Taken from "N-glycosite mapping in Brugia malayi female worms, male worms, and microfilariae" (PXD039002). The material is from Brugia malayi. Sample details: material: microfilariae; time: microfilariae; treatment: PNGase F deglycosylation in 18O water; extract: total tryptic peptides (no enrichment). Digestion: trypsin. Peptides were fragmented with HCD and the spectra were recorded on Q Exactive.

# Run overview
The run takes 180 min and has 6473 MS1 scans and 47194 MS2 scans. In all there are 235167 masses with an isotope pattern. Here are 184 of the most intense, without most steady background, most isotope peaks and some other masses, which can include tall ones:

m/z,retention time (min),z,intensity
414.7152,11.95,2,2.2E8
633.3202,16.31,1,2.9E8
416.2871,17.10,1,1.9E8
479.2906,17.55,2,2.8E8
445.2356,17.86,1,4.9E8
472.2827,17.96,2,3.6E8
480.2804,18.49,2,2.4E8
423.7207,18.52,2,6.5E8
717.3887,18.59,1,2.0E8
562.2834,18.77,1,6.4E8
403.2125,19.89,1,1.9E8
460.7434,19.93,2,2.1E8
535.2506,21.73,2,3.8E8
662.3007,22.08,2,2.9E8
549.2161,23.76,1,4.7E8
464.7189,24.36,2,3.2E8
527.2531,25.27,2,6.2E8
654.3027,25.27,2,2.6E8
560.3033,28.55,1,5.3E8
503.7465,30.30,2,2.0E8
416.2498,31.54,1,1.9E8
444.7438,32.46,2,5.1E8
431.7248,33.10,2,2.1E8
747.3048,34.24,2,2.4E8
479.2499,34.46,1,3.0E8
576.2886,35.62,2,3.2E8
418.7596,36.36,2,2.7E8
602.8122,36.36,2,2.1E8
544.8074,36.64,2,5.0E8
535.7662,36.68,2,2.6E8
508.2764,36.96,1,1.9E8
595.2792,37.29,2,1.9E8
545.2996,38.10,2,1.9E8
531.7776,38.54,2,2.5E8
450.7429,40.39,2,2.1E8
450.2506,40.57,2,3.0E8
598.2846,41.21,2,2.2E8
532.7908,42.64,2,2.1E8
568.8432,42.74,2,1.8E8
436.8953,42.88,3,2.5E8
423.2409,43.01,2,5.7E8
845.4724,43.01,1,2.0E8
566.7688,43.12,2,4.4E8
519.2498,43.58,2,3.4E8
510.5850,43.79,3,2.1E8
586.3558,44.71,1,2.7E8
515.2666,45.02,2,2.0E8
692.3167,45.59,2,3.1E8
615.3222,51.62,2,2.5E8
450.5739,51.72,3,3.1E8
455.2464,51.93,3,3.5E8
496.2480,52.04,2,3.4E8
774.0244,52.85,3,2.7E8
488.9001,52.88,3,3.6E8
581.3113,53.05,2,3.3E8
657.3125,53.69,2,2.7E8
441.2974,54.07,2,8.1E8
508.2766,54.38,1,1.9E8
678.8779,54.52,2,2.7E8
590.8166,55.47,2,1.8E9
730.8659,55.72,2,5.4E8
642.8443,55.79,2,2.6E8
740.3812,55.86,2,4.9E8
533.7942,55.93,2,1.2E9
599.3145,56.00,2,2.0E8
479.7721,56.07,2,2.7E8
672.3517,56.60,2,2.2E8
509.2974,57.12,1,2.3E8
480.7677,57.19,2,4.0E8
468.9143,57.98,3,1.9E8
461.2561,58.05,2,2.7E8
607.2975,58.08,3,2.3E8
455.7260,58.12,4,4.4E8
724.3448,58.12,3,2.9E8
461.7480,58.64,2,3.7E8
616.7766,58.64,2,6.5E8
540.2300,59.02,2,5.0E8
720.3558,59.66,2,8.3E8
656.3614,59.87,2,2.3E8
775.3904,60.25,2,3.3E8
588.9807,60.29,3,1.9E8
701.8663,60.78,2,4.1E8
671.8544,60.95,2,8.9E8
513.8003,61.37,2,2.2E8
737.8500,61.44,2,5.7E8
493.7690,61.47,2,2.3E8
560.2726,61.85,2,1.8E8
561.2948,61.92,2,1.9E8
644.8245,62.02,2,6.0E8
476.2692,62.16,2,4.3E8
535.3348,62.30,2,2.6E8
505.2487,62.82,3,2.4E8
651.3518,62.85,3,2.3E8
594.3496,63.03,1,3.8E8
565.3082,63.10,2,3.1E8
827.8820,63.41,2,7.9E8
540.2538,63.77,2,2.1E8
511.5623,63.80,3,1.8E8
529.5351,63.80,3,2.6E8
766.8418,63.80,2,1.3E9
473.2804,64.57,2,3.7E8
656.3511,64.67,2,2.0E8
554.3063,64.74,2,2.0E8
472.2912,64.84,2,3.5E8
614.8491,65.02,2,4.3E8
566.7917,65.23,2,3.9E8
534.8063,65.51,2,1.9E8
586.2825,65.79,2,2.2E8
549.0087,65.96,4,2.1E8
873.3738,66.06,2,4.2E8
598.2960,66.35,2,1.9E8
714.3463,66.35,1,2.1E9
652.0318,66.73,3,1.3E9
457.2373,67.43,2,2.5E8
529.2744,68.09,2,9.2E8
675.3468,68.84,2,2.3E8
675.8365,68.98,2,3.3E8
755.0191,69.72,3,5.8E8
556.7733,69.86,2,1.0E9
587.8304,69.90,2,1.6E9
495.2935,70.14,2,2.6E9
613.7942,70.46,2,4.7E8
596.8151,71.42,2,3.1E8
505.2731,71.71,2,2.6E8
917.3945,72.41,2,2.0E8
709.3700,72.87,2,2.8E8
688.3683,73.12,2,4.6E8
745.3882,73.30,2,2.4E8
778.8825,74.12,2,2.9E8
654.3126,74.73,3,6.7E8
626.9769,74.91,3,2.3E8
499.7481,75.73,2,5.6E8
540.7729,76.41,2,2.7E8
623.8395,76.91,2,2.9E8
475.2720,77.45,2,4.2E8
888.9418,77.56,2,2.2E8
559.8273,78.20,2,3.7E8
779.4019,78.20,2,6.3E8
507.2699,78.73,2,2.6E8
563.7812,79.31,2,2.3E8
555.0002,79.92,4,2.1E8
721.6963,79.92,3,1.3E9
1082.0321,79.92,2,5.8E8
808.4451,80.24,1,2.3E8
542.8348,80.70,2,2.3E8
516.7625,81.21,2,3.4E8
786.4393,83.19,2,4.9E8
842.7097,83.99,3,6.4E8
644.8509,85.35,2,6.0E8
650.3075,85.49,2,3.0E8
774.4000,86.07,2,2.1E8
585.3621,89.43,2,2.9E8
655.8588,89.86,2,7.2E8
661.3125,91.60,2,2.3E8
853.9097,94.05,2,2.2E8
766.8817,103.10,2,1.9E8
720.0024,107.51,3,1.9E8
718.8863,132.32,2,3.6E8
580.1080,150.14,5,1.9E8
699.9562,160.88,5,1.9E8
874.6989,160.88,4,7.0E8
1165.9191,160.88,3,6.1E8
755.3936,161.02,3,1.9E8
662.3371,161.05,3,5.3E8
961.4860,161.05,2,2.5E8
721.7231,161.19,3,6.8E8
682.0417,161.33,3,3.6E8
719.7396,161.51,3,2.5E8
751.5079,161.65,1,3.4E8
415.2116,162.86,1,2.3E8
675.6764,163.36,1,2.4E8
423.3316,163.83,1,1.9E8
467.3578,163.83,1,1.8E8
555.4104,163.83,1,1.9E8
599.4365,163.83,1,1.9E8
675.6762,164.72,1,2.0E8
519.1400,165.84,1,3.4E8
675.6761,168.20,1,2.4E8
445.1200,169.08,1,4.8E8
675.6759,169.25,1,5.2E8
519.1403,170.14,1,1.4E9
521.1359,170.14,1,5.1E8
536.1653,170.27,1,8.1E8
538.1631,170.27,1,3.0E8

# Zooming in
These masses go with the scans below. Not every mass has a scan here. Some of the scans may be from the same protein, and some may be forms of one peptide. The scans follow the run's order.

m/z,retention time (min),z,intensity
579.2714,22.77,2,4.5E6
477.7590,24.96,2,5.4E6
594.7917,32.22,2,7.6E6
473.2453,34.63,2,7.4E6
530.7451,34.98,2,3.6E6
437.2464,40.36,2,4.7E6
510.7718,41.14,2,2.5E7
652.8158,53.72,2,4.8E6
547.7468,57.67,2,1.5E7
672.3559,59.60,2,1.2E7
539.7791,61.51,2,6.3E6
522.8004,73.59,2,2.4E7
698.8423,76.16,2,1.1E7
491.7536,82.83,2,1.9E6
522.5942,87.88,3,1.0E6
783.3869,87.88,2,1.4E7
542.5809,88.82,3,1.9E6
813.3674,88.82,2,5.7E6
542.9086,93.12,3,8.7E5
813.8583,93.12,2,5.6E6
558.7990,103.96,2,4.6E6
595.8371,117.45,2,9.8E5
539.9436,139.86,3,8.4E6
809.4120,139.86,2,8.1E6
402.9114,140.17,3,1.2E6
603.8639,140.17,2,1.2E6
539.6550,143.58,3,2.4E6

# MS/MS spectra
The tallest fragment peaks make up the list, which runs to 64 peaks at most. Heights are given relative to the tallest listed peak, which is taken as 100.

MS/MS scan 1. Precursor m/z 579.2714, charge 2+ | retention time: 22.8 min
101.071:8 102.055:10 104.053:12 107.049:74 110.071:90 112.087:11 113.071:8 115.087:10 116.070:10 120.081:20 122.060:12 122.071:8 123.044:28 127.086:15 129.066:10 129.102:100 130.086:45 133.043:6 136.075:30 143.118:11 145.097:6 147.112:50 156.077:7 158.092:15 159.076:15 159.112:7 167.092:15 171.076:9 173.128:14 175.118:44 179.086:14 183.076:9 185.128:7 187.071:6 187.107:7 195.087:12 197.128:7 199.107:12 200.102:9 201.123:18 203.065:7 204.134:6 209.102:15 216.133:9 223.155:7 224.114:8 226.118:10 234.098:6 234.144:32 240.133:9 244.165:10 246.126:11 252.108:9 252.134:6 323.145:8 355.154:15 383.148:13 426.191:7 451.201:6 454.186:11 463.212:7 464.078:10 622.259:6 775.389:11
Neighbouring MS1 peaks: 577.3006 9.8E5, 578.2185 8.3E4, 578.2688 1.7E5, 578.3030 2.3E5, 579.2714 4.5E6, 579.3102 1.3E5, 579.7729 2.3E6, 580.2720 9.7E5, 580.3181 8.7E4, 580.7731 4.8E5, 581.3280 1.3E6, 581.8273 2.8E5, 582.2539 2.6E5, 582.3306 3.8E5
Best match: MGGHAQLNDSK - 99%
Source protein: glutamate dehydrogenase [NAD(P)(+)] (bma-gdh-1.1, A0A0K0JSW1)
Assigned peaks:
129.10,y1-H2O+
110.07,imm H
147.11,y1+
130.09,y1-NH3+
234.14,y2+
355.15,a4+
383.15,b4+
104.05,imm M
775.39,y7+
454.19,b5+
216.13,y2-H2O+
252.11,int(GGH)
101.07,imm Q
323.15,int(GGHA)
463.21,y4+
426.19,a5+

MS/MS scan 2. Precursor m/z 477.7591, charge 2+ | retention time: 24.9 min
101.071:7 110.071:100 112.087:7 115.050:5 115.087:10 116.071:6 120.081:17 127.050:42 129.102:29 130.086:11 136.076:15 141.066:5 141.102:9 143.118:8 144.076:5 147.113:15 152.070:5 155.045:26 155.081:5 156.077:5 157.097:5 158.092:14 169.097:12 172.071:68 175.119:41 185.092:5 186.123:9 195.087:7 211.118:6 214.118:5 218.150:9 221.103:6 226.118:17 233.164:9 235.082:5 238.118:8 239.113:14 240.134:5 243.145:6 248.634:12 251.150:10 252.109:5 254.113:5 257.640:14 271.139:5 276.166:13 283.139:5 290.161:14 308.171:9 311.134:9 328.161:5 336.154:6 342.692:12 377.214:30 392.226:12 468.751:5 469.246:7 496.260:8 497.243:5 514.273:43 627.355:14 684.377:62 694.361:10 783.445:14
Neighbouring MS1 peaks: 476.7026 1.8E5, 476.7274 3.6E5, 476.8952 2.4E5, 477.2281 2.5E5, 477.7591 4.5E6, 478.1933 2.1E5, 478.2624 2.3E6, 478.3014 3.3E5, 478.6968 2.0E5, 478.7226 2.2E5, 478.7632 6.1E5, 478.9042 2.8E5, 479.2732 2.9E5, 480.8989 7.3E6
Best match: GNVGLHTTR - 99%
Source protein: glutamate dehydrogenase [NAD(P)(+)] (bma-gdh-1.1, A0A0K0JSW1)
Assigned peaks:
110.07,imm H
172.07,b2+
684.38,y6+
514.27,y4+
175.12,y1+
377.21,y3+
129.10,int(VG-CO)
155.05,b2-NH3+
257.64,y4++
239.11,int(HT)
627.36,y5+
158.09,y1-NH3+
783.45,y7+
276.17,y2+
392.23,y7++
248.63,y4-H2O++
342.69,y6++
251.15,int(LH)
186.12,int(NV-CO)
308.17,int(GLH)
311.13,b4-NH3+
496.26,y4-H2O+
112.09,imm R-NH3
469.25,parent-NH3++
221.10,int(HT-H2O)
211.12,int(HT-CO)
243.15,a3+
254.11,b3-NH3+
157.10,int(VG)
468.75,parent-H2O++
271.14,b3+
497.24,y4-NH3+
214.12,int(NV)
144.08,a2+
328.16,b4+

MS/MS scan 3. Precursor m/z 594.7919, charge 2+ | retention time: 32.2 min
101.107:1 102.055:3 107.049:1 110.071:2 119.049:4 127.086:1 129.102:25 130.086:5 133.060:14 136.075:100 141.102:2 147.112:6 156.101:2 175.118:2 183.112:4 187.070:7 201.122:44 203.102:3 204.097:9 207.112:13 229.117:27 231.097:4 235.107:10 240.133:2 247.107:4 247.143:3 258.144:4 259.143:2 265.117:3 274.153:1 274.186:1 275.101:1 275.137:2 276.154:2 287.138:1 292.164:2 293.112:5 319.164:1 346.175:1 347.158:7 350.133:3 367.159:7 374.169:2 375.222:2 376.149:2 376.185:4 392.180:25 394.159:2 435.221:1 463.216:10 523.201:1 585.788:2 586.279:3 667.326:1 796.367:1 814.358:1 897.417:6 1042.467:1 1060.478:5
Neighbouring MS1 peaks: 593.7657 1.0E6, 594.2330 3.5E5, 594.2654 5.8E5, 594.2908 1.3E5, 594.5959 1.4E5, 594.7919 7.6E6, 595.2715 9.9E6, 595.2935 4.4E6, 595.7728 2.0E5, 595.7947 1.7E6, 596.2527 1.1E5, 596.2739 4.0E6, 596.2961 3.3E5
Best match: KYTEYEVEK - 99%
Source protein: glutamate dehydrogenase [NAD(P)(+)] (bma-gdh-1.1, A0A0K0JSW1)
Assigned peaks:
136.08,imm Y
129.10,y1-H2O+
392.18,int(YEV)
147.11,y1+
897.42,y7+
130.09,y1-NH3+
1060.48,y8+
258.14,y2-H2O+
376.19,b3-NH3+
102.06,imm E
586.28,parent-NH3++
375.22,y3+
276.15,y2+
394.16,int(YTE)
376.15,int(YTE-H2O)
374.17,int(YEV-H2O)
585.79,parent-H2O++
292.16,b2+
275.14,b2-NH3+
523.20,int(TEYE)
101.11,a1+
667.33,y5+
814.36,b6+
274.15,b2-H2O+
1042.47,b8+
796.37,y6+

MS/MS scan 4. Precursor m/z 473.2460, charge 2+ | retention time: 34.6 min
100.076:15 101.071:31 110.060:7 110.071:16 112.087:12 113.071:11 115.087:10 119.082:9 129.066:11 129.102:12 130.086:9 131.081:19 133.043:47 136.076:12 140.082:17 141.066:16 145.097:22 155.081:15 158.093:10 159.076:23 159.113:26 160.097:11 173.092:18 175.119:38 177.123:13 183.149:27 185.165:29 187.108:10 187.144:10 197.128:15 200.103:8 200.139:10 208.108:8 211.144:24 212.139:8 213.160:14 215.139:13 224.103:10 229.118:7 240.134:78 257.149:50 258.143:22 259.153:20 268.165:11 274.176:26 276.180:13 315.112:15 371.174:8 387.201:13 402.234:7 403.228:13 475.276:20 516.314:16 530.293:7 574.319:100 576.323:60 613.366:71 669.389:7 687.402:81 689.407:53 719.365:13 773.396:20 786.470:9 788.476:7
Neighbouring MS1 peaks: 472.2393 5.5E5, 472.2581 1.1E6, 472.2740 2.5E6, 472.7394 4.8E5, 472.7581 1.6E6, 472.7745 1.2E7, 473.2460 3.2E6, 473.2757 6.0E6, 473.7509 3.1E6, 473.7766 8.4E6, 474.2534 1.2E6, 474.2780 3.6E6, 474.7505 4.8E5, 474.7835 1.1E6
Best match: ATC[Carbamidomethyl]PLVER - 99%
Source protein: 40S ribosomal protein S5, putative (bma-rps-5, A0A0K0J023)
Assigned peaks:
613.37,y5+
133.04,imm C(cam)
175.12,y1+
145.10,a2+
773.40,y6+
173.09,b2+
516.31,y4+
315.11,b3-H2O+
155.08,b2-H2O+
387.20,y6++
403.23,y3+
112.09,imm R-NH3
158.09,y1-NH3+

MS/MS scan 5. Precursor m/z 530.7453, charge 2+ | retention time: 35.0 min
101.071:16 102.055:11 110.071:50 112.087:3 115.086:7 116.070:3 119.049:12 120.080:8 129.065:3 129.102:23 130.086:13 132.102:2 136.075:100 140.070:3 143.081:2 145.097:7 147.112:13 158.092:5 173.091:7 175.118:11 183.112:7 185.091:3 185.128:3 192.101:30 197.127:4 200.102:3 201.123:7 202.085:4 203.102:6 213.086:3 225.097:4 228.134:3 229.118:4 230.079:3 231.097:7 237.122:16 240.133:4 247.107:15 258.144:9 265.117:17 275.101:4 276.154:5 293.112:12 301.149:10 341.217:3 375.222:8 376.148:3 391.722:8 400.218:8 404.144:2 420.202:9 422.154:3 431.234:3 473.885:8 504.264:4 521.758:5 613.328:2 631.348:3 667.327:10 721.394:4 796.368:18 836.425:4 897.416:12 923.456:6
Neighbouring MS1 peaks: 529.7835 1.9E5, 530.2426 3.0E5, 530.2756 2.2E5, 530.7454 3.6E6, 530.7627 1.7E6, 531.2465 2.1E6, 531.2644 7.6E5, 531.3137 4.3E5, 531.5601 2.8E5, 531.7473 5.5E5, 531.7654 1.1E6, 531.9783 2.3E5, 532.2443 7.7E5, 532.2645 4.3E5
Relative to scan 3, the neutral mass is about 128.09 Da lighter. Shared peaks include scan 3's y1+, y2+, y3+, y5+, y6+ and y7+.
Best match: YTEYEVEK - 99%
Source protein: glutamate dehydrogenase [NAD(P)(+)] (bma-gdh-1.1, A0A0K0JSW1)
Assigned peaks:
136.08,imm Y
129.10,y1-H2O+
796.37,y6+
265.12,b2+
237.12,a2+
247.11,b2-H2O+
130.09,y1-NH3+
147.11,y1+
897.42,y7+
293.11,int(EY)
102.06,imm E
667.33,y5+
258.14,y2-H2O+
375.22,y3+
201.12,int(EV-CO)
231.10,int(TE)
203.10,int(TE-CO)
276.15,y2+
275.10,int(EY-H2O)
504.26,y4+
229.12,int(EV)
213.09,int(TE-H2O)
422.15,int(EYE)
376.15,b3-H2O+
404.14,int(EYE-H2O)

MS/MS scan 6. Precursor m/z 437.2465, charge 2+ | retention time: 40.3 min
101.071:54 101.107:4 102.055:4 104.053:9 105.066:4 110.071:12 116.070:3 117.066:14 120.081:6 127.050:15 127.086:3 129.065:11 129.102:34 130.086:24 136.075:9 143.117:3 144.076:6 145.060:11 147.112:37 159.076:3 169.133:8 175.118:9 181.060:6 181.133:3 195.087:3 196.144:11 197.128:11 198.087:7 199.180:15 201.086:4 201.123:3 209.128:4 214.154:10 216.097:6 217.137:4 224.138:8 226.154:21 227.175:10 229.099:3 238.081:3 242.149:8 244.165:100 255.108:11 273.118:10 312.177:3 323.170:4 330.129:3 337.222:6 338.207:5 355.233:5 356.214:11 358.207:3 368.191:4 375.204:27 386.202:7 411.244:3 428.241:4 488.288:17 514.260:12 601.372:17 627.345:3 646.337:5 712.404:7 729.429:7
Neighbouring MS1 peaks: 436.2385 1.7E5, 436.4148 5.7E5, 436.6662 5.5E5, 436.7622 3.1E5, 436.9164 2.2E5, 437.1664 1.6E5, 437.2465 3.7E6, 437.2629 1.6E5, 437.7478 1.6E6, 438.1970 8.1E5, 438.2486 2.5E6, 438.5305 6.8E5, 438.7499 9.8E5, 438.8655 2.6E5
Best match: GSQIIMPK - 99%
Source protein: glutamate dehydrogenase [NAD(P)(+)] (bma-gdh-1.1, A0A0K0JSW1)
Assigned peaks:
244.17,y2+
101.07,imm Q
147.11,y1+
129.10,y1-H2O+
375.20,y3+
130.09,y1-NH3+
226.15,y2-H2O+
601.37,y5+
488.29,y4+
127.05,b2-H2O+
199.18,int(II-CO)
117.07,a2+
255.11,b3-H2O+
145.06,b2+
273.12,b3+
227.18,int(II)
214.15,int(QI-CO)
104.05,imm M
242.15,int(QI)
729.43,y6+
386.20,b4+
712.40,y6-NH3+
198.09,int(SQ-H2O)
216.10,int(SQ)
355.23,int(QII)
368.19,b4-H2O+
428.24,parent-H2O++
101.11,imm K
229.10,int(MP)
358.21,a4+

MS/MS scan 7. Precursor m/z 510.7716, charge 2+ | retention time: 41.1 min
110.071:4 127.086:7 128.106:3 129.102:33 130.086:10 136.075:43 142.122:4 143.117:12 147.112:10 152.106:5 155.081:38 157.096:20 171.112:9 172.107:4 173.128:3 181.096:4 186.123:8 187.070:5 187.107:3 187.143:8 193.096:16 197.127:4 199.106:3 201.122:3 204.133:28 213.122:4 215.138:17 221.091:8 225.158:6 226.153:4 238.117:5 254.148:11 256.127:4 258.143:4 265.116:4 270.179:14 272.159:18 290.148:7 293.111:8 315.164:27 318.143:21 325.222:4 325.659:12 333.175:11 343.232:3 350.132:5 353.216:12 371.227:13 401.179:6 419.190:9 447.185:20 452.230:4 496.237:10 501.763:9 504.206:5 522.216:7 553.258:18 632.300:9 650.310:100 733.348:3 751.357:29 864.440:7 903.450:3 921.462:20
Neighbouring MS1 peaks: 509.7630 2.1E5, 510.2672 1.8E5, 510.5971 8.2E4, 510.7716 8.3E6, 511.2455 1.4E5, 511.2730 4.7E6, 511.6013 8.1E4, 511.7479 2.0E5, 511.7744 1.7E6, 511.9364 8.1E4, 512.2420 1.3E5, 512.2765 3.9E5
Best match: VGLTPGYEGK - 99%
Source protein: glutamate dehydrogenase [NAD(P)(+)] (bma-gdh-1.1, A0A0K0JSW1)
Assigned peaks:
650.31,y6+
136.08,imm Y
155.08,int(PG)
129.10,a2+
751.36,y7+
204.13,y2+
315.16,y3-H2O+
318.14,int(PGY)
447.19,int(PGYE)
921.46,y9+
157.10,b2+
553.26,y5+
272.16,int(GLT)
215.14,int(LT)
193.10,int(GY-CO)
270.18,b3+
371.23,b4+
143.12,int(GL-CO)
353.22,b4-H2O+
325.66,y6++
254.15,int(GLT-H2O)
333.18,y3+
147.11,y1+
130.09,y1-NH3+
496.24,y4+
501.76,parent-H2O++
419.19,int(TPGY)
632.30,y6-H2O+
171.11,int(GL)
221.09,int(GY)
186.12,y2-H2O+
293.11,int(YE)
187.14,int(LT-CO)
127.09,int(PG-CO)
864.44,y8+
187.07,int(EG)
350.13,int(GYE)
504.21,int(PGYEG)
238.12,int(TPG-H2O)
197.13,int(LT-H2O)
181.10,int(TP-H2O)
452.23,y9-H2O++
265.12,int(YE-CO)
256.13,int(TPG)
187.11,y2-NH3+
343.23,a4+
733.35,y7-H2O+
903.45,y9-H2O+
199.11,int(TP)

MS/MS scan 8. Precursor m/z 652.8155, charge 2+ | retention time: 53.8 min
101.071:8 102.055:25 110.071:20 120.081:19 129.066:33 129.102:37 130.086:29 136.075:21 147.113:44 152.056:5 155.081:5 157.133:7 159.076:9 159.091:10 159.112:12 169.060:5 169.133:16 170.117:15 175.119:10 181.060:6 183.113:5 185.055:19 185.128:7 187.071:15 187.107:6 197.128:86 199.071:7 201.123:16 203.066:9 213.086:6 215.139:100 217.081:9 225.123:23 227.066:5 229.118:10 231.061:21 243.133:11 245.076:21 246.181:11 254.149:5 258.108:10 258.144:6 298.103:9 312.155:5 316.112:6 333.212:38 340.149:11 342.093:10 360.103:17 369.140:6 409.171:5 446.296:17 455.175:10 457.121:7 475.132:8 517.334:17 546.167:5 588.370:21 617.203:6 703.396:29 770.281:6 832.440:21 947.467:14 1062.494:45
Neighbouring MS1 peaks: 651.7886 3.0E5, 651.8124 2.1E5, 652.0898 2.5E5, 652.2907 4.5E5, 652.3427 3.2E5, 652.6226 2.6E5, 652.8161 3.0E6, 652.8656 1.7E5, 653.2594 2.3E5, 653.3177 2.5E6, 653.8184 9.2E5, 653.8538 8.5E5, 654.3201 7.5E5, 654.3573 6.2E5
Best match: EIDDEDAALSVK - 99%
Source protein: BMA-ERFA-3 (bma-erfa-3, A0A0H5SCL8)
Assigned peaks:
215.14,a2+
1062.49,y10+
147.11,y1+
333.21,y3+
129.10,y1-H2O+
703.40,y7+
130.09,y1-NH3+
102.06,a1+
225.12,b2-H2O+
245.08,int(DE)
231.06,int(DD)
832.44,y8+
588.37,y6+
517.33,y5+
360.10,int(DDE)
446.30,y4+
201.12,int(LS)
187.07,int(DA)
947.47,y9+
159.11,int(SV-CO)
246.18,y2+
243.13,b2+
340.15,b3-H2O+
258.11,int(DAA)
455.18,b4-H2O+
229.12,int(ID)
342.09,int(DDE-H2O)
159.08,int(DA-CO)
217.08,int(DE-CO)
203.07,int(DD-CO)
298.10,int(EDA-H2O)
475.13,int(DDED)
185.13,int(AL)
157.13,int(AL-CO)
316.11,int(EDA)
187.11,int(SV)
770.28,b7-H2O+
227.07,int(DE-H2O)
183.11,int(LS-H2O)

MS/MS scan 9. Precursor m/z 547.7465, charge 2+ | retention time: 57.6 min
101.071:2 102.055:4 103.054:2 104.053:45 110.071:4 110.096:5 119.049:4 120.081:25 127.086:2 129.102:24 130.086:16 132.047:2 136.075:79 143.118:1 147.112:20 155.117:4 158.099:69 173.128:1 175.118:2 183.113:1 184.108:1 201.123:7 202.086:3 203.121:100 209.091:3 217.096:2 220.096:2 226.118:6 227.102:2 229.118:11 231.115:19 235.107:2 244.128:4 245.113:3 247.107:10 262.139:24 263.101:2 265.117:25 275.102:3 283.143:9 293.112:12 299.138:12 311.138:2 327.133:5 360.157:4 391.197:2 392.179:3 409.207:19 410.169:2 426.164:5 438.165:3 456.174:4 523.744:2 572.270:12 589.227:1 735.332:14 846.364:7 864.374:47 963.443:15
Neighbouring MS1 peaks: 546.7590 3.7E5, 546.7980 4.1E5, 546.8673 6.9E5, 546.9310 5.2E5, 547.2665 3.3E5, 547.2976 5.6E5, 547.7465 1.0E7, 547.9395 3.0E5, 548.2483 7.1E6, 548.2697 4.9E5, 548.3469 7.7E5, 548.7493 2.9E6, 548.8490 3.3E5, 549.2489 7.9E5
Best match: MVEYYFDK - 99%
Source protein: glutamate dehydrogenase [NAD(P)(+)] (bma-gdh-1.1, A0A0K0JSW1)
Assigned peaks:
203.12,a2+
136.08,imm Y
864.37,y6+
104.05,imm M
120.08,imm F
265.12,int(EY-CO)
129.10,y1-H2O+
262.14,y2+
147.11,y1+
231.12,b2+
409.21,y3+
130.09,y1-NH3+
963.44,y7+
735.33,y5+
293.11,int(EY)
299.14,int(YY-CO)
572.27,y4+
229.12,int(VE)
283.14,int(YF-CO)
846.36,y6-H2O+
201.12,int(VE-CO)
426.16,int(YFD)
327.13,int(YY)
456.17,int(EYY)
360.16,b3+
102.06,imm E
244.13,y2-H2O+
275.10,int(EY-H2O)
392.18,y3-NH3+
438.17,int(EYY-H2O)
245.11,y2-NH3+
235.11,int(FD-CO)
311.14,int(YF)
263.10,int(FD)
391.20,y3-H2O+
589.23,int(YYFD)

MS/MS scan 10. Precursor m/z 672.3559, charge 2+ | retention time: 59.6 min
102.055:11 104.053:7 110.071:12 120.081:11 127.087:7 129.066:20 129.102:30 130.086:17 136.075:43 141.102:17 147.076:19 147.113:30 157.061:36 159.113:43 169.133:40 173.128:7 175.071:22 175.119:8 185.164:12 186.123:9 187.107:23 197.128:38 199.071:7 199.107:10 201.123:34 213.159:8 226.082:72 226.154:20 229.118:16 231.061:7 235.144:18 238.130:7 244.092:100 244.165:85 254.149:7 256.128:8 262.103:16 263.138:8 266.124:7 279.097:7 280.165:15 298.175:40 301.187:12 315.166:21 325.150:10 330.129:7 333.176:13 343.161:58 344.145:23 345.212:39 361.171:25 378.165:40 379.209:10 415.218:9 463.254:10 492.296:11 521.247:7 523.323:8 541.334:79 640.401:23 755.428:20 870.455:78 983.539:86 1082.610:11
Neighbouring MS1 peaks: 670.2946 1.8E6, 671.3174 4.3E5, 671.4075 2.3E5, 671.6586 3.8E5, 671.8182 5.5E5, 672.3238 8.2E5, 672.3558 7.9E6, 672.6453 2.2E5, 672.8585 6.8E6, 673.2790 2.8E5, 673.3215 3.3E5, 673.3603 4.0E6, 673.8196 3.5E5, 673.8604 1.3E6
Best match: SSSVIDDVPVTPK - 99%
Source protein: BMA-MICS-1 (Bma-mics-1, A0A1P6BG77)
Assigned peaks:
244.09,b3-H2O+
983.54,y9+
244.17,y2+
541.33,y5+
870.46,y8+
343.16,b4-H2O+
159.11,int(SV-CO)
169.13,int(VP-CO)
298.18,int(PVT)
345.21,y3+
197.13,int(VP)
157.06,b2-H2O+
201.12,int(VT)
129.10,y1-H2O+
147.11,y1+
361.17,b4+
344.15,int(IDD)
640.40,y6+
187.11,int(SV)
175.07,b2+
226.15,y2-H2O+
755.43,y7+
147.08,a2+
130.09,y1-NH3+
262.10,b3+
229.12,int(ID)
280.17,int(PVT-H2O)
333.18,a4+
185.16,int(VI-CO)
1082.61,y10+
199.11,int(TP)
415.22,int(SVID)
523.32,y5-H2O+
213.16,int(VI)
173.13,int(VT-CO)
330.13,int(DDV)
231.06,int(DD)

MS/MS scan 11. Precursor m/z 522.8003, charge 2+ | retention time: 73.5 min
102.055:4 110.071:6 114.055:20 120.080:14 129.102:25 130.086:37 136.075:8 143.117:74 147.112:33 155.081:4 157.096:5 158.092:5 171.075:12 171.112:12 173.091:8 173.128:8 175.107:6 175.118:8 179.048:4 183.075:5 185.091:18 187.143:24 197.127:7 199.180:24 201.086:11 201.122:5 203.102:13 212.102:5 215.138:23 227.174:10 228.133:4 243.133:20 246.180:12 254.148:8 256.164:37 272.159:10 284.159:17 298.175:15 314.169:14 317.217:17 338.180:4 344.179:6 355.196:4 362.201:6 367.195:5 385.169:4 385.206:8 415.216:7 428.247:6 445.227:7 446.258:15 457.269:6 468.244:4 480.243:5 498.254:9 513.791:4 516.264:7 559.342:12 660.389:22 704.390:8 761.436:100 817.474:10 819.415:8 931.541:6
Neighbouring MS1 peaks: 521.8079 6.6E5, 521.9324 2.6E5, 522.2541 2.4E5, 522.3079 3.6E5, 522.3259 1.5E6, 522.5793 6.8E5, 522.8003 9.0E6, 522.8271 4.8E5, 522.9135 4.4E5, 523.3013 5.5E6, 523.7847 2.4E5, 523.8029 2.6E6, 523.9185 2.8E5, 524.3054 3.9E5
Best match: no confident match

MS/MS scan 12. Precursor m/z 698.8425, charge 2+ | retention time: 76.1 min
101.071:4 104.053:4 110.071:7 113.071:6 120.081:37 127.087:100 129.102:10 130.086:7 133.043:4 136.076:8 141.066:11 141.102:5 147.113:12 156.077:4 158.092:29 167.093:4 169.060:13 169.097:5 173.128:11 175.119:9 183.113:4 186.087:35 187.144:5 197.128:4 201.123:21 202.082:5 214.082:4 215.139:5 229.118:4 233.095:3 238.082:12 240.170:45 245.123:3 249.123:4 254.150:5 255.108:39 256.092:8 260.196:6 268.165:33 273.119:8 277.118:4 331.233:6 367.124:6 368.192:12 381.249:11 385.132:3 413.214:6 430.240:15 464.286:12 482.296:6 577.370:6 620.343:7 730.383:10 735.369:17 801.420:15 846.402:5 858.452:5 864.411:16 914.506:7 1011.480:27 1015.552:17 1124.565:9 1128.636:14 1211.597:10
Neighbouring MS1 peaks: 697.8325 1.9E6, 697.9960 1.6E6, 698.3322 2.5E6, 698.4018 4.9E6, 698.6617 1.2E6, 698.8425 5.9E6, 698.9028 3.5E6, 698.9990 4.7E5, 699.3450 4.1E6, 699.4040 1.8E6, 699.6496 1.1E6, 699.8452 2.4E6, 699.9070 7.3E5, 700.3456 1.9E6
Best match: NASLFEN[Deamidated]GTMALK - 99%
Source protein: Bm8151 (Bm8151, A0A0K0JUX5)
Assigned peaks:
255.11,b3-H2O+
120.08,imm F
186.09,b2+
158.09,a2+
1011.48,y9+
735.37,y7+
864.41,y8+
169.06,b2-NH3+
147.11,y1+
368.19,y7++
1211.60,y11+
129.10,y1-H2O+
1124.57,y10+
256.09,b3-NH3+
273.12,b3+
130.09,y1-NH3+
620.34,y6+
260.20,y2+
331.23,y3+
846.40,y8-H2O+
104.05,imm M
245.12,a3+

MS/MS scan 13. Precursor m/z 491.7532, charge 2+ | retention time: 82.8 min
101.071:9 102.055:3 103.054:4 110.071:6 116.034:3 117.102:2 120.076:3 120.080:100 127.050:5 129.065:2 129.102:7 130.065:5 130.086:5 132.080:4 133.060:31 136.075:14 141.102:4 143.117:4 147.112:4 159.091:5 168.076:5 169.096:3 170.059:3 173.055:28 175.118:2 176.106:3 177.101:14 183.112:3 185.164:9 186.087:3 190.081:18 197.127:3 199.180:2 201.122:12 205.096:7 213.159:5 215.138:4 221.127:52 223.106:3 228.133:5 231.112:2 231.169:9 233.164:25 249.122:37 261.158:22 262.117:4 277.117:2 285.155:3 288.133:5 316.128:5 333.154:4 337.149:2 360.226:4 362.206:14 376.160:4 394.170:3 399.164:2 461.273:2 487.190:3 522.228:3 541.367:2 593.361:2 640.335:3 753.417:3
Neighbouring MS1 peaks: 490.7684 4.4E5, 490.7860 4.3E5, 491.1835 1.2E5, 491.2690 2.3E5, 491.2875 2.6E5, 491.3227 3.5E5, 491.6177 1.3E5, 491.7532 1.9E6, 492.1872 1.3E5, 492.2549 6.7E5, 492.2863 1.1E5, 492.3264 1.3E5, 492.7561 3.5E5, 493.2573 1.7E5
Best match: TFIVQGFGN - 99%
Source protein: glutamate dehydrogenase [NAD(P)(+)] (bma-gdh-1.1, A0A0K0JSW1)
Assigned peaks:
120.08,imm F
221.13,a2+
249.12,b2+
133.06,y1+
173.06,y2-NH3+
233.16,int(FI-CO)
261.16,int(FI)
190.08,y2+
177.10,int(GF-CO)
362.21,b3+
185.16,int(IV-CO)
101.07,imm Q
205.10,int(GF)
213.16,int(IV)
228.13,int(VQ)
376.16,y4-H2O+
360.23,int(FIV)
333.15,int(QGF)
262.12,int(GFG)
285.16,int(VQG)
186.09,int(QG)
394.17,y4+
522.23,y5+
116.03,y1-NH3+
461.27,b4+
337.15,y3+
231.11,b2-H2O+

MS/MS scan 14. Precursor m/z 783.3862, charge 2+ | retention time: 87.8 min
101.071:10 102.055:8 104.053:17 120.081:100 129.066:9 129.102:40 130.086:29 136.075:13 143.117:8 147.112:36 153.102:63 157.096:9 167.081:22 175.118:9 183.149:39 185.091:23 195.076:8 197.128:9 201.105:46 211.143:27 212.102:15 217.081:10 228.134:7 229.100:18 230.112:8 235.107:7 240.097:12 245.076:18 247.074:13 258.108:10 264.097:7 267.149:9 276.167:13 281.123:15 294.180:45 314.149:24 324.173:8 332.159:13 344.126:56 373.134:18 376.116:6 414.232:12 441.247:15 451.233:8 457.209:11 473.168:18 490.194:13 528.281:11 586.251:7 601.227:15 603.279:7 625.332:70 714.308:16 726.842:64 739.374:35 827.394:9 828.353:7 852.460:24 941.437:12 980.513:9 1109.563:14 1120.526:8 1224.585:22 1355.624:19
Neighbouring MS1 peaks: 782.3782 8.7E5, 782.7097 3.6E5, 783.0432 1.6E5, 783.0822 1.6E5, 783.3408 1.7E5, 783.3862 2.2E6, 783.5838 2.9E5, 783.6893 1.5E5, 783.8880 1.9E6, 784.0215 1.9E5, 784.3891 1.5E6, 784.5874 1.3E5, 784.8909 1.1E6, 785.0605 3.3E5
Best match: LPMDEQINPSFFK - 99%
Source protein: glutamate dehydrogenase [NAD(P)(+)] (bma-gdh-1.1, A0A0K0JSW1)
Assigned peaks:
120.08,imm F
625.33,y5+
726.84,y12++
344.13,int(PMD)
201.11,int(PM-CO)
294.18,y2+
129.10,y1-H2O+
183.15,a2+
147.11,y1+
739.37,y6+
130.09,y1-NH3+
211.14,b2+
314.15,int(PSF-H2O)
852.46,y7+
185.09,int(PS)
1224.59,y10+
167.08,int(PS-H2O)
1355.62,y11+
229.10,int(PM)
373.13,int(DEQ)
473.17,int(PMDE)
245.08,int(DE)
104.05,imm M
714.31,b6+
601.23,int(PMDEQ)
212.10,int(NP)
441.25,y3+
1109.56,y9+
276.17,y2-H2O+
247.07,int(MD)
332.16,int(PSF)
941.44,b8+
240.10,int(EQ-H2O)
457.21,b4+
528.28,y4+
101.07,imm Q
217.08,int(DE-CO)
258.11,int(EQ)
827.39,b7+
980.51,y8+
157.10,int(PS-CO)
102.06,imm E
230.11,int(EQ-CO)
324.17,b3-H2O+
228.13,int(IN)
586.25,b5+
235.11,int(SF)
376.12,int(MDE)

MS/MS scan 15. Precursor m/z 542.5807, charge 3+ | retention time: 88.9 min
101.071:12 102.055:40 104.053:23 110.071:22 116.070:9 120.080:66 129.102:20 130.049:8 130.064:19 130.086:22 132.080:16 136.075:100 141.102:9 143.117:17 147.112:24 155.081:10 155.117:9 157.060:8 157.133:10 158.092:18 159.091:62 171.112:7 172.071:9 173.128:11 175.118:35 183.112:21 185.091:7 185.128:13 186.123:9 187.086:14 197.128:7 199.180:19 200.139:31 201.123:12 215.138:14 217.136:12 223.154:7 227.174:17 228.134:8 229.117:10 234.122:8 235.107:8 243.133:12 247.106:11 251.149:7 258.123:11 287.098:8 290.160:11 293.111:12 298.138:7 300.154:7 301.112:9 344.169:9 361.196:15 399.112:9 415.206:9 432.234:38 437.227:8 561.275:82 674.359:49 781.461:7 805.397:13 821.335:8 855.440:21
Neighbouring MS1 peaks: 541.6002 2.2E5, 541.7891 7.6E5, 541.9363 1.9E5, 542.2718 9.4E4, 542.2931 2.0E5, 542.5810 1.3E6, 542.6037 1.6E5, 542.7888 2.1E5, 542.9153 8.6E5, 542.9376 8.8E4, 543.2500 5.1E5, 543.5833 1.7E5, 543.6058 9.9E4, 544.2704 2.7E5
Best match: LDNGEYEMIEAWR - 99%
Source protein: glutamate dehydrogenase [NAD(P)(+)] (bma-gdh-1.1, A0A0K0JSW1)
Assigned peaks:
136.08,imm Y
561.28,y4+
159.09,imm W
674.36,y5+
102.06,imm E
432.23,y3+
175.12,y1+
104.05,imm M
158.09,y1-NH3+
361.20,y2+
215.14,int(IE-CO)
805.40,y6+
201.12,a2+
243.13,int(IE)
293.11,int(EY)
258.12,int(AW)
229.12,b2+
344.17,y2-NH3+
415.21,y3-NH3+
172.07,int(NG)
301.11,int(NGE)
287.10,int(DNG)
821.34,b7+

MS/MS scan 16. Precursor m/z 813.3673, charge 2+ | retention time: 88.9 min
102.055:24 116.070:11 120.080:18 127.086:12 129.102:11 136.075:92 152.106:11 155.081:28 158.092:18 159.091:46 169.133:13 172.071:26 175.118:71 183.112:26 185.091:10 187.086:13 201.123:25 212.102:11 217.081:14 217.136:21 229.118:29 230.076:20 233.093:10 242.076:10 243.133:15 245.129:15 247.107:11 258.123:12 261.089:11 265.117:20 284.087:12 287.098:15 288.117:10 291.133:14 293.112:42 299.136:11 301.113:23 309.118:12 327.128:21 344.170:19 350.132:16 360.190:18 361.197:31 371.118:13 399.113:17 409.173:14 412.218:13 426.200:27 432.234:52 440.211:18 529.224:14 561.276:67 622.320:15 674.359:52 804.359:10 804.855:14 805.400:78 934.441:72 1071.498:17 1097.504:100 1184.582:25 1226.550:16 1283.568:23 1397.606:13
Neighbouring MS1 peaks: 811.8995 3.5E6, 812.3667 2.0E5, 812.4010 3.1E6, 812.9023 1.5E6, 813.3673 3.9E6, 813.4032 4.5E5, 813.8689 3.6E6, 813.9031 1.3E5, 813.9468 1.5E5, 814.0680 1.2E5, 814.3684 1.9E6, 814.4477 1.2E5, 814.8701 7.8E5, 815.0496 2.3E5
Same neutral mass as scan 15, at another charge and at about the same time. The peaks in common include that scan's b2+, y1+, y2+, y3+, y4+, y5+ and y6+.
Best match: LDNGEYEMIEAWR - 99%
Source protein: glutamate dehydrogenase [NAD(P)(+)] (bma-gdh-1.1, A0A0K0JSW1)
Assigned peaks:
1097.50,y8+
136.08,imm Y
805.40,y6+
934.44,y7+
175.12,y1+
561.28,y4+
432.23,y3+
674.36,y5+
159.09,imm W
293.11,int(EY)
361.20,y2+
229.12,b2+
172.07,int(NG)
201.12,a2+
102.06,imm E
301.11,int(NGE)
1283.57,y10+
217.14,int(MI-CO)
230.08,int(DN)
265.12,int(EY-CO)
344.17,y2-NH3+
158.09,y1-NH3+
350.13,int(GEY)
1226.55,y9+
243.13,int(IE)
287.10,int(DNG)
245.13,int(MI)
529.22,b5+
804.86,parent-NH3++
1397.61,y11+
258.12,int(AW)
261.09,int(EM)
233.09,int(EM-CO)
804.36,parent-H2O++

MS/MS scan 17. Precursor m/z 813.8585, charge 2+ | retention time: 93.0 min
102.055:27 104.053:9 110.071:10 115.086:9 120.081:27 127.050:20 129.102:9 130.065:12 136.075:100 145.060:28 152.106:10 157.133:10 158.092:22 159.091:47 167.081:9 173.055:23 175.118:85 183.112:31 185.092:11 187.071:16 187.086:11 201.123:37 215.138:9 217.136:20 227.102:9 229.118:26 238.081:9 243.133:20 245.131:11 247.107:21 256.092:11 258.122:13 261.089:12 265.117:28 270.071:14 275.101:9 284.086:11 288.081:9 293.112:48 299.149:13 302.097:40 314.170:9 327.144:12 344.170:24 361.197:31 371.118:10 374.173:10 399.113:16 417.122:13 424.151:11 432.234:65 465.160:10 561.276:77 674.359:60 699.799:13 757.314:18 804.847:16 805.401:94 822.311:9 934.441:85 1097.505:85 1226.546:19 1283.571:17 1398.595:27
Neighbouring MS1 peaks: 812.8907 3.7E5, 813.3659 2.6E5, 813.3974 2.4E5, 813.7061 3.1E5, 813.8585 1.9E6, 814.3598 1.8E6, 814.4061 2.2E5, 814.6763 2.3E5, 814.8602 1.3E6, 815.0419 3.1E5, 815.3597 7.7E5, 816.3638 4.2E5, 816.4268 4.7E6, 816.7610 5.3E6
Against scan 15, this peptide measures about 0.98 Da heavier. Shared peaks include that scan's b2+, y1+, y2+, y3+, y4+, y5+ and y6+. Shifted by that mass: scan 15's b7+ to 822.31.
Best match: LDN[Deamidated]GEYEMIEAWR - 99%
Source protein: glutamate dehydrogenase [NAD(P)(+)] (bma-gdh-1.1, A0A0K0JSW1)
Assigned peaks:
136.08,imm Y
805.40,y6+
175.12,y1+
1097.51,y8+
934.44,y7+
561.28,y4+
432.23,y3+
674.36,y5+
293.11,int(EY)
159.09,imm W
302.10,int(N[Deamidated]GE)
201.12,a2+
361.20,y2+
145.06,int(N[Deamidated]G-CO)
265.12,int(EY-CO)
102.06,imm E
1398.60,y11+
229.12,b2+
344.17,y2-NH3+
173.06,int(N[Deamidated]G)
158.09,y1-NH3+
217.14,int(MI-CO)
243.13,int(IE)
1226.55,y9+
757.31,y12++
1283.57,y10+
804.85,parent-H2O++
187.07,int(GE)
258.12,int(AW)
699.80,y11++
417.12,int(DN[Deamidated]GE)
261.09,int(EM)
284.09,int(N[Deamidated]GE-H2O)
245.13,int(MI)
424.15,int(YEM)
374.17,int(EMI)
465.16,int(N[Deamidated]GEY)
275.10,int(EY-H2O)
104.05,imm M
288.08,int(DN[Deamidated]G)
314.17,int(IEA)
215.14,int(IE-CO)
822.31,b7+

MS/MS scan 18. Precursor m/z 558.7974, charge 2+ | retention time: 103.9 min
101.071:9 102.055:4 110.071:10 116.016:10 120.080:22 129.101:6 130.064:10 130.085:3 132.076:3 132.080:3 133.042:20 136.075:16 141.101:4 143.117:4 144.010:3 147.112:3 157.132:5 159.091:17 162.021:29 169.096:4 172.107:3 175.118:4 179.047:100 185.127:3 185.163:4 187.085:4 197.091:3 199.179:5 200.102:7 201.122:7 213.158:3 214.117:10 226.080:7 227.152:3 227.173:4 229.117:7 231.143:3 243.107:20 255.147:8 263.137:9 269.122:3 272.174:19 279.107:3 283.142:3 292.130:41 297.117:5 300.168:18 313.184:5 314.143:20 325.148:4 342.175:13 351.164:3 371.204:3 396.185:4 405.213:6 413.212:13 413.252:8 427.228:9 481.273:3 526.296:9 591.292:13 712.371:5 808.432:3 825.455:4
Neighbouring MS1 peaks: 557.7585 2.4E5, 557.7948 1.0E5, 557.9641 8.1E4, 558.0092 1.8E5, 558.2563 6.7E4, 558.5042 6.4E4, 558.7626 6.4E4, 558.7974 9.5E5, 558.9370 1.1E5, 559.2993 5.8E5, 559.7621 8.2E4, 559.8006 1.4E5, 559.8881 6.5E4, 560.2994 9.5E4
Best match: VNQAIWLLC[Carbamidomethyl] - 99%
Source protein: 40S ribosomal protein S5, putative (bma-rps-5, A0A0K0J023)
Assigned peaks:
179.05,y1+
292.13,y2+
133.04,imm C(cam)
314.14,int(NQA)
159.09,imm W
342.18,b3+
591.29,y4+
413.21,b4+
214.12,b2+
101.07,imm Q
427.23,int(NQAI)
526.30,b5+
413.25,int(IWL)
405.21,y3+
712.37,b6+
313.18,int(QAI)
396.19,b4-NH3+
325.15,b3-NH3+
825.46,b7+
197.09,b2-NH3+
808.43,b7-NH3+
371.20,int(AIW)

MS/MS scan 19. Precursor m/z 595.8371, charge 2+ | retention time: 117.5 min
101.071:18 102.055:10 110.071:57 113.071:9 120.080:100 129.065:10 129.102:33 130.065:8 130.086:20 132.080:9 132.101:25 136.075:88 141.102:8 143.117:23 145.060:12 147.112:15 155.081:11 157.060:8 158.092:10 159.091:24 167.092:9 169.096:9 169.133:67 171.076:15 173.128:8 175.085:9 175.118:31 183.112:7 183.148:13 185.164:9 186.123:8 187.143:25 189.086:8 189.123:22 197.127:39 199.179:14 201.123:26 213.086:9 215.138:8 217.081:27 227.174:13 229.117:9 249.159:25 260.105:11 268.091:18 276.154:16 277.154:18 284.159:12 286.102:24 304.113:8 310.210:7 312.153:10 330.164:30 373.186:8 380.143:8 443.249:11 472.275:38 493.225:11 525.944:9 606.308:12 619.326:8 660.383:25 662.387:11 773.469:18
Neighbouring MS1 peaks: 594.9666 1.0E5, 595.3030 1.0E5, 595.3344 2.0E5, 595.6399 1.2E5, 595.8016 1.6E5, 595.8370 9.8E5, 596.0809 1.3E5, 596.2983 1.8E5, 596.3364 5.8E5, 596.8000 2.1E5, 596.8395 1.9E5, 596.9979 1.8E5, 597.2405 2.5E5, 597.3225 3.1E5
Best match: TDIIYIPVSGL - 99%
Source protein: BMA-ERFA-3 (bma-erfa-3, A0A0H5SCL8)
Assigned peaks:
136.08,imm Y
472.28,y5+
330.16,b3+
217.08,b2+
132.10,y1+
189.12,y2+
276.15,y3+
284.16,int(PVS)
606.31,b5+
443.25,b4+
312.15,b3-H2O+
189.09,a2+
310.21,int(IPV)

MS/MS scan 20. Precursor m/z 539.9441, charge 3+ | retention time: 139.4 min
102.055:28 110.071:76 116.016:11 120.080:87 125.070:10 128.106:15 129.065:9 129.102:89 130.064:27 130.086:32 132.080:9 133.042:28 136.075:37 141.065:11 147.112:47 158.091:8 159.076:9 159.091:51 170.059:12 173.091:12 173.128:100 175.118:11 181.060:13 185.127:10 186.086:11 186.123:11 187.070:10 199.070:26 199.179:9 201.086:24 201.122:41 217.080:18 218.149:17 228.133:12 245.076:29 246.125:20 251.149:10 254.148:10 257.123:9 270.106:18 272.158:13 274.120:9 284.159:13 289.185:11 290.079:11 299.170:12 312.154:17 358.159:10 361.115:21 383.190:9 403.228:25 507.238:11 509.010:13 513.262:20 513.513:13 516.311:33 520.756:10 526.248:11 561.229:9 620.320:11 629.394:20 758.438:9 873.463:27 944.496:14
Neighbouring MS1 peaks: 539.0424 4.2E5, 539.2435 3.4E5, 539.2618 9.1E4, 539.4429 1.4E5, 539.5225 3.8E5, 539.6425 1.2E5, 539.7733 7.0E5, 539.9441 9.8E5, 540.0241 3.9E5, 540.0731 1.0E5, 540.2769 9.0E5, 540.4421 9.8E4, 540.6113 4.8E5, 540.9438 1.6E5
Best match: SIAEC[Carbamidomethyl]LADELINAAK - 99%
Source protein: 40S ribosomal protein S5, putative (bma-rps-5, A0A0K0J023)
Assigned peaks:
173.13,a2+
129.10,y1-H2O+
147.11,y1+
201.12,b2+
516.31,y5+
130.09,y1-NH3+
102.06,imm E
133.04,imm C(cam)
873.46,y8+
403.23,y4+
361.12,int(AEC[Carbamidomethyl])
629.39,y6+
218.15,y2+
944.50,y9+
272.16,b3+
299.17,int(INA)
289.19,y3+
358.16,int(DEL)
254.15,b3-H2O+
383.19,b4-H2O+
758.44,y7+
257.12,int(NAA)
561.23,b5+

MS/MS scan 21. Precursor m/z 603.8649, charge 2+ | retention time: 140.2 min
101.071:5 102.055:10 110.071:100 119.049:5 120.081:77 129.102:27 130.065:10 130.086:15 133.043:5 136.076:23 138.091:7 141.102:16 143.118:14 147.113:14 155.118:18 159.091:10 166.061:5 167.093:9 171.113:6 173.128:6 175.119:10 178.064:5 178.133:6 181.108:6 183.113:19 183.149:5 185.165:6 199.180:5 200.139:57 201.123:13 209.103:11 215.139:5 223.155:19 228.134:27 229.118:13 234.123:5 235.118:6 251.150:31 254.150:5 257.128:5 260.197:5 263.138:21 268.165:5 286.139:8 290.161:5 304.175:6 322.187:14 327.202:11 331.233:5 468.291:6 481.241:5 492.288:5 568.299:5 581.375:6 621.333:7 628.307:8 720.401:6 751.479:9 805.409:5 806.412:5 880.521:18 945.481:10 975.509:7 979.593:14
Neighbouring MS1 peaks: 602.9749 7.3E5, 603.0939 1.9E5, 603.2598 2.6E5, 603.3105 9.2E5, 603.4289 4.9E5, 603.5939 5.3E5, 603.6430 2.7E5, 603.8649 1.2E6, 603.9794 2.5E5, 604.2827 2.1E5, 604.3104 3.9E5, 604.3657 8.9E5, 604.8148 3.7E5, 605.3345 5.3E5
Best match: NLVEGILHAIK - 99%
Source protein: glutamate dehydrogenase [NAD(P)(+)] (bma-gdh-1.1, A0A0K0JSW1)
Assigned peaks:
110.07,imm H
200.14,a2+
129.10,y1-H2O+
228.13,b2+
880.52,y8+
130.09,y1-NH3+
979.59,y9+
322.19,int(LHA)
147.11,y1+
327.20,b3+
102.06,imm E
751.48,y7+
286.14,int(VEG)
581.38,y5+
468.29,y4+
331.23,y3+
260.20,y2+

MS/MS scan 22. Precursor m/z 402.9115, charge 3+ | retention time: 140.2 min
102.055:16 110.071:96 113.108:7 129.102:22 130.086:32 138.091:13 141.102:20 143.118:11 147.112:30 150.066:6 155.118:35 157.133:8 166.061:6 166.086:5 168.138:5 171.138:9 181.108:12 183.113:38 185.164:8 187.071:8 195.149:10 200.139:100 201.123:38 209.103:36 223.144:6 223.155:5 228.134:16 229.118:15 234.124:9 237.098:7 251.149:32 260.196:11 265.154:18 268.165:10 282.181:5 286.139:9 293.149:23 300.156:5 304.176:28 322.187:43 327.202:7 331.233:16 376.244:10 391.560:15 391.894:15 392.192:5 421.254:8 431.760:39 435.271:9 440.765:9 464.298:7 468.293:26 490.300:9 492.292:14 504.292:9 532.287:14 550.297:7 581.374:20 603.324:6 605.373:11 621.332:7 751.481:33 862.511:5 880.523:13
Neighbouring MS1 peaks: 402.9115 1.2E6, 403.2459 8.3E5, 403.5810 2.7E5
Same neutral mass as scan 21, at another charge and at about the same time. The peaks in common include that scan's b3+, y1+, y2+, y3+, y4+, y5+, y7+ and y8+.
Best match: NLVEGILHAIK - 99%
Source protein: glutamate dehydrogenase [NAD(P)(+)] (bma-gdh-1.1, A0A0K0JSW1)
Assigned peaks:
200.14,a2+
110.07,imm H
322.19,int(LHA)
431.76,y8-H2O++
201.12,int(VE-CO)
209.10,int(HA)
751.48,y7+
130.09,y1-NH3+
251.15,int(LH)
147.11,y1+
468.29,y4+
129.10,y1-H2O+
581.37,y5+
228.13,b2+
331.23,y3+
102.06,imm E
229.12,int(VE)
880.52,y8+
181.11,int(HA-CO)
260.20,y2+
376.24,y7++
490.30,y9++
286.14,int(VEG)
435.27,int(ILHA)
440.77,y8++
421.25,int(GILH)
187.07,int(EG)
327.20,b3+
862.51,y8-H2O+
300.16,int(EGI)
223.16,int(LH-CO)

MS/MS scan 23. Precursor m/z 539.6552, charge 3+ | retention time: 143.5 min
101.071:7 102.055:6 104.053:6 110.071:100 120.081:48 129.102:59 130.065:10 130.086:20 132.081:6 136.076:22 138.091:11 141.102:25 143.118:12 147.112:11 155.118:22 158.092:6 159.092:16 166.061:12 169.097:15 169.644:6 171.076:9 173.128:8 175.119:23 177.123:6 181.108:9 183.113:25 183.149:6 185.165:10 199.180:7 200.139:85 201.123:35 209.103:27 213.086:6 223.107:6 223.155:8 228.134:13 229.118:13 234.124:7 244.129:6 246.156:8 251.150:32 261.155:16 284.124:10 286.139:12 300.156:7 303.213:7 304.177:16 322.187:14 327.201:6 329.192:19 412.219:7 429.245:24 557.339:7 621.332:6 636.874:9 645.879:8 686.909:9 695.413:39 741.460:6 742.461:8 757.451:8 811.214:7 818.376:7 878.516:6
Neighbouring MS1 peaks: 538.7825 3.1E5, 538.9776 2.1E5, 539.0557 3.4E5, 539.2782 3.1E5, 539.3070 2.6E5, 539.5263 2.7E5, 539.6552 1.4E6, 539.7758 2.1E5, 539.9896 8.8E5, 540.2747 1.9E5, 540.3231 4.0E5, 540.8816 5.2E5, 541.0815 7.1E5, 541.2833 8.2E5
Against scan 21, this peptide measures about 410.23 Da heavier. Recurring here: scan 21's b2+, b3+ and y1+. Moved by the same mass: that scan's y3+ to 741.46 (y7+ here), y4+ to 878.52 (y8+ here).
Best match: NLVEGILHAIKPANK - 99%
Source protein: glutamate dehydrogenase [NAD(P)(+)] (bma-gdh-1.1, A0A0K0JSW1)
Assigned peaks:
110.07,imm H
200.14,a2+
129.10,y1-H2O+
695.41,y13++
429.25,y4+
130.09,y1-NH3+
261.16,y2+
322.19,int(LHA)
228.13,b2+
286.14,int(VEG)
147.11,y1+
636.87,y12-H2O++
645.88,y12++
300.16,int(EGI)
557.34,y5+
412.22,y4-NH3+
741.46,y7+
102.06,imm E
244.13,y2-NH3+
878.52,y8+
327.20,b3+

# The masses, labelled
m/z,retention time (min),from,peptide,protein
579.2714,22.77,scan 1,MGGHAQLNDSK,bma-gdh-1.1
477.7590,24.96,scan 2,GNVGLHTTR,bma-gdh-1.1
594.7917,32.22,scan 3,KYTEYEVEK,bma-gdh-1.1
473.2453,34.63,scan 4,ATC[Carbamidomethyl]PLVER,bma-rps-5
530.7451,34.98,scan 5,YTEYEVEK,bma-gdh-1.1
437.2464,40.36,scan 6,GSQIIMPK,bma-gdh-1.1
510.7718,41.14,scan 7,VGLTPGYEGK,bma-gdh-1.1
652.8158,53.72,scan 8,EIDDEDAALSVK,bma-erfa-3
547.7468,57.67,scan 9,MVEYYFDK,bma-gdh-1.1
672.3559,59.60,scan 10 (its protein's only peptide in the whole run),SSSVIDDVPVTPK,Bma-mics-1 (rests on one peptide)
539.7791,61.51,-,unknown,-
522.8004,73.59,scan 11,unknown,-
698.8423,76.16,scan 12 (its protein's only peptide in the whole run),NASLFEN[Deamidated]GTMALK,Bm8151 (A0A0K0JUX5) (rests on one peptide)
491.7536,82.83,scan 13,TFIVQGFGN,bma-gdh-1.1
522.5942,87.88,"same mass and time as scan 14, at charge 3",LPMDEQINPSFFK,bma-gdh-1.1
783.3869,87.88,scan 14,LPMDEQINPSFFK,bma-gdh-1.1
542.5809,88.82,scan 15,LDNGEYEMIEAWR,bma-gdh-1.1
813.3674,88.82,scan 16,LDNGEYEMIEAWR,bma-gdh-1.1
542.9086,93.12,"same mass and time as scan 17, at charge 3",LDN[Deamidated]GEYEMIEAWR,bma-gdh-1.1
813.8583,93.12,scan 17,LDN[Deamidated]GEYEMIEAWR,bma-gdh-1.1
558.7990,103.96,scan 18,VNQAIWLLC[Carbamidomethyl],bma-rps-5
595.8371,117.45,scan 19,TDIIYIPVSGL,bma-erfa-3
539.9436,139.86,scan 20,SIAEC[Carbamidomethyl]LADELINAAK,bma-rps-5
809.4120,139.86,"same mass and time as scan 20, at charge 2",SIAEC[Carbamidomethyl]LADELINAAK,bma-rps-5
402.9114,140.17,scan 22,NLVEGILHAIK,bma-gdh-1.1
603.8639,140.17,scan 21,NLVEGILHAIK,bma-gdh-1.1
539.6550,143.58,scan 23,NLVEGILHAIKPANK,bma-gdh-1.1

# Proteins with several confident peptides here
- Scans 1, 2, 3, 5, 6, 7, 9, 13, 14, 15, 16, 17, 21, 22 and 23: 12 peptides of glutamate dehydrogenase [NAD(P)(+)] (bma-gdh-1.1, A0A0K0JSW1). These scans cover residues 29-68, 85-99, 109-121, 177-185 and 278-303 of its 543 residues.
- Scans 4, 18 and 20: 3 peptides of 40S ribosomal protein S5, putative (bma-rps-5, A0A0K0J023). These scans cover residues 74-81, 157-165 and 178-192 of its 214 residues.
- Scans 8 and 19: 2 peptides of BMA-ERFA-3 (bma-erfa-3, A0A0H5SCL8). These scans cover residues 183-194 and 416-426 of its 659 residues.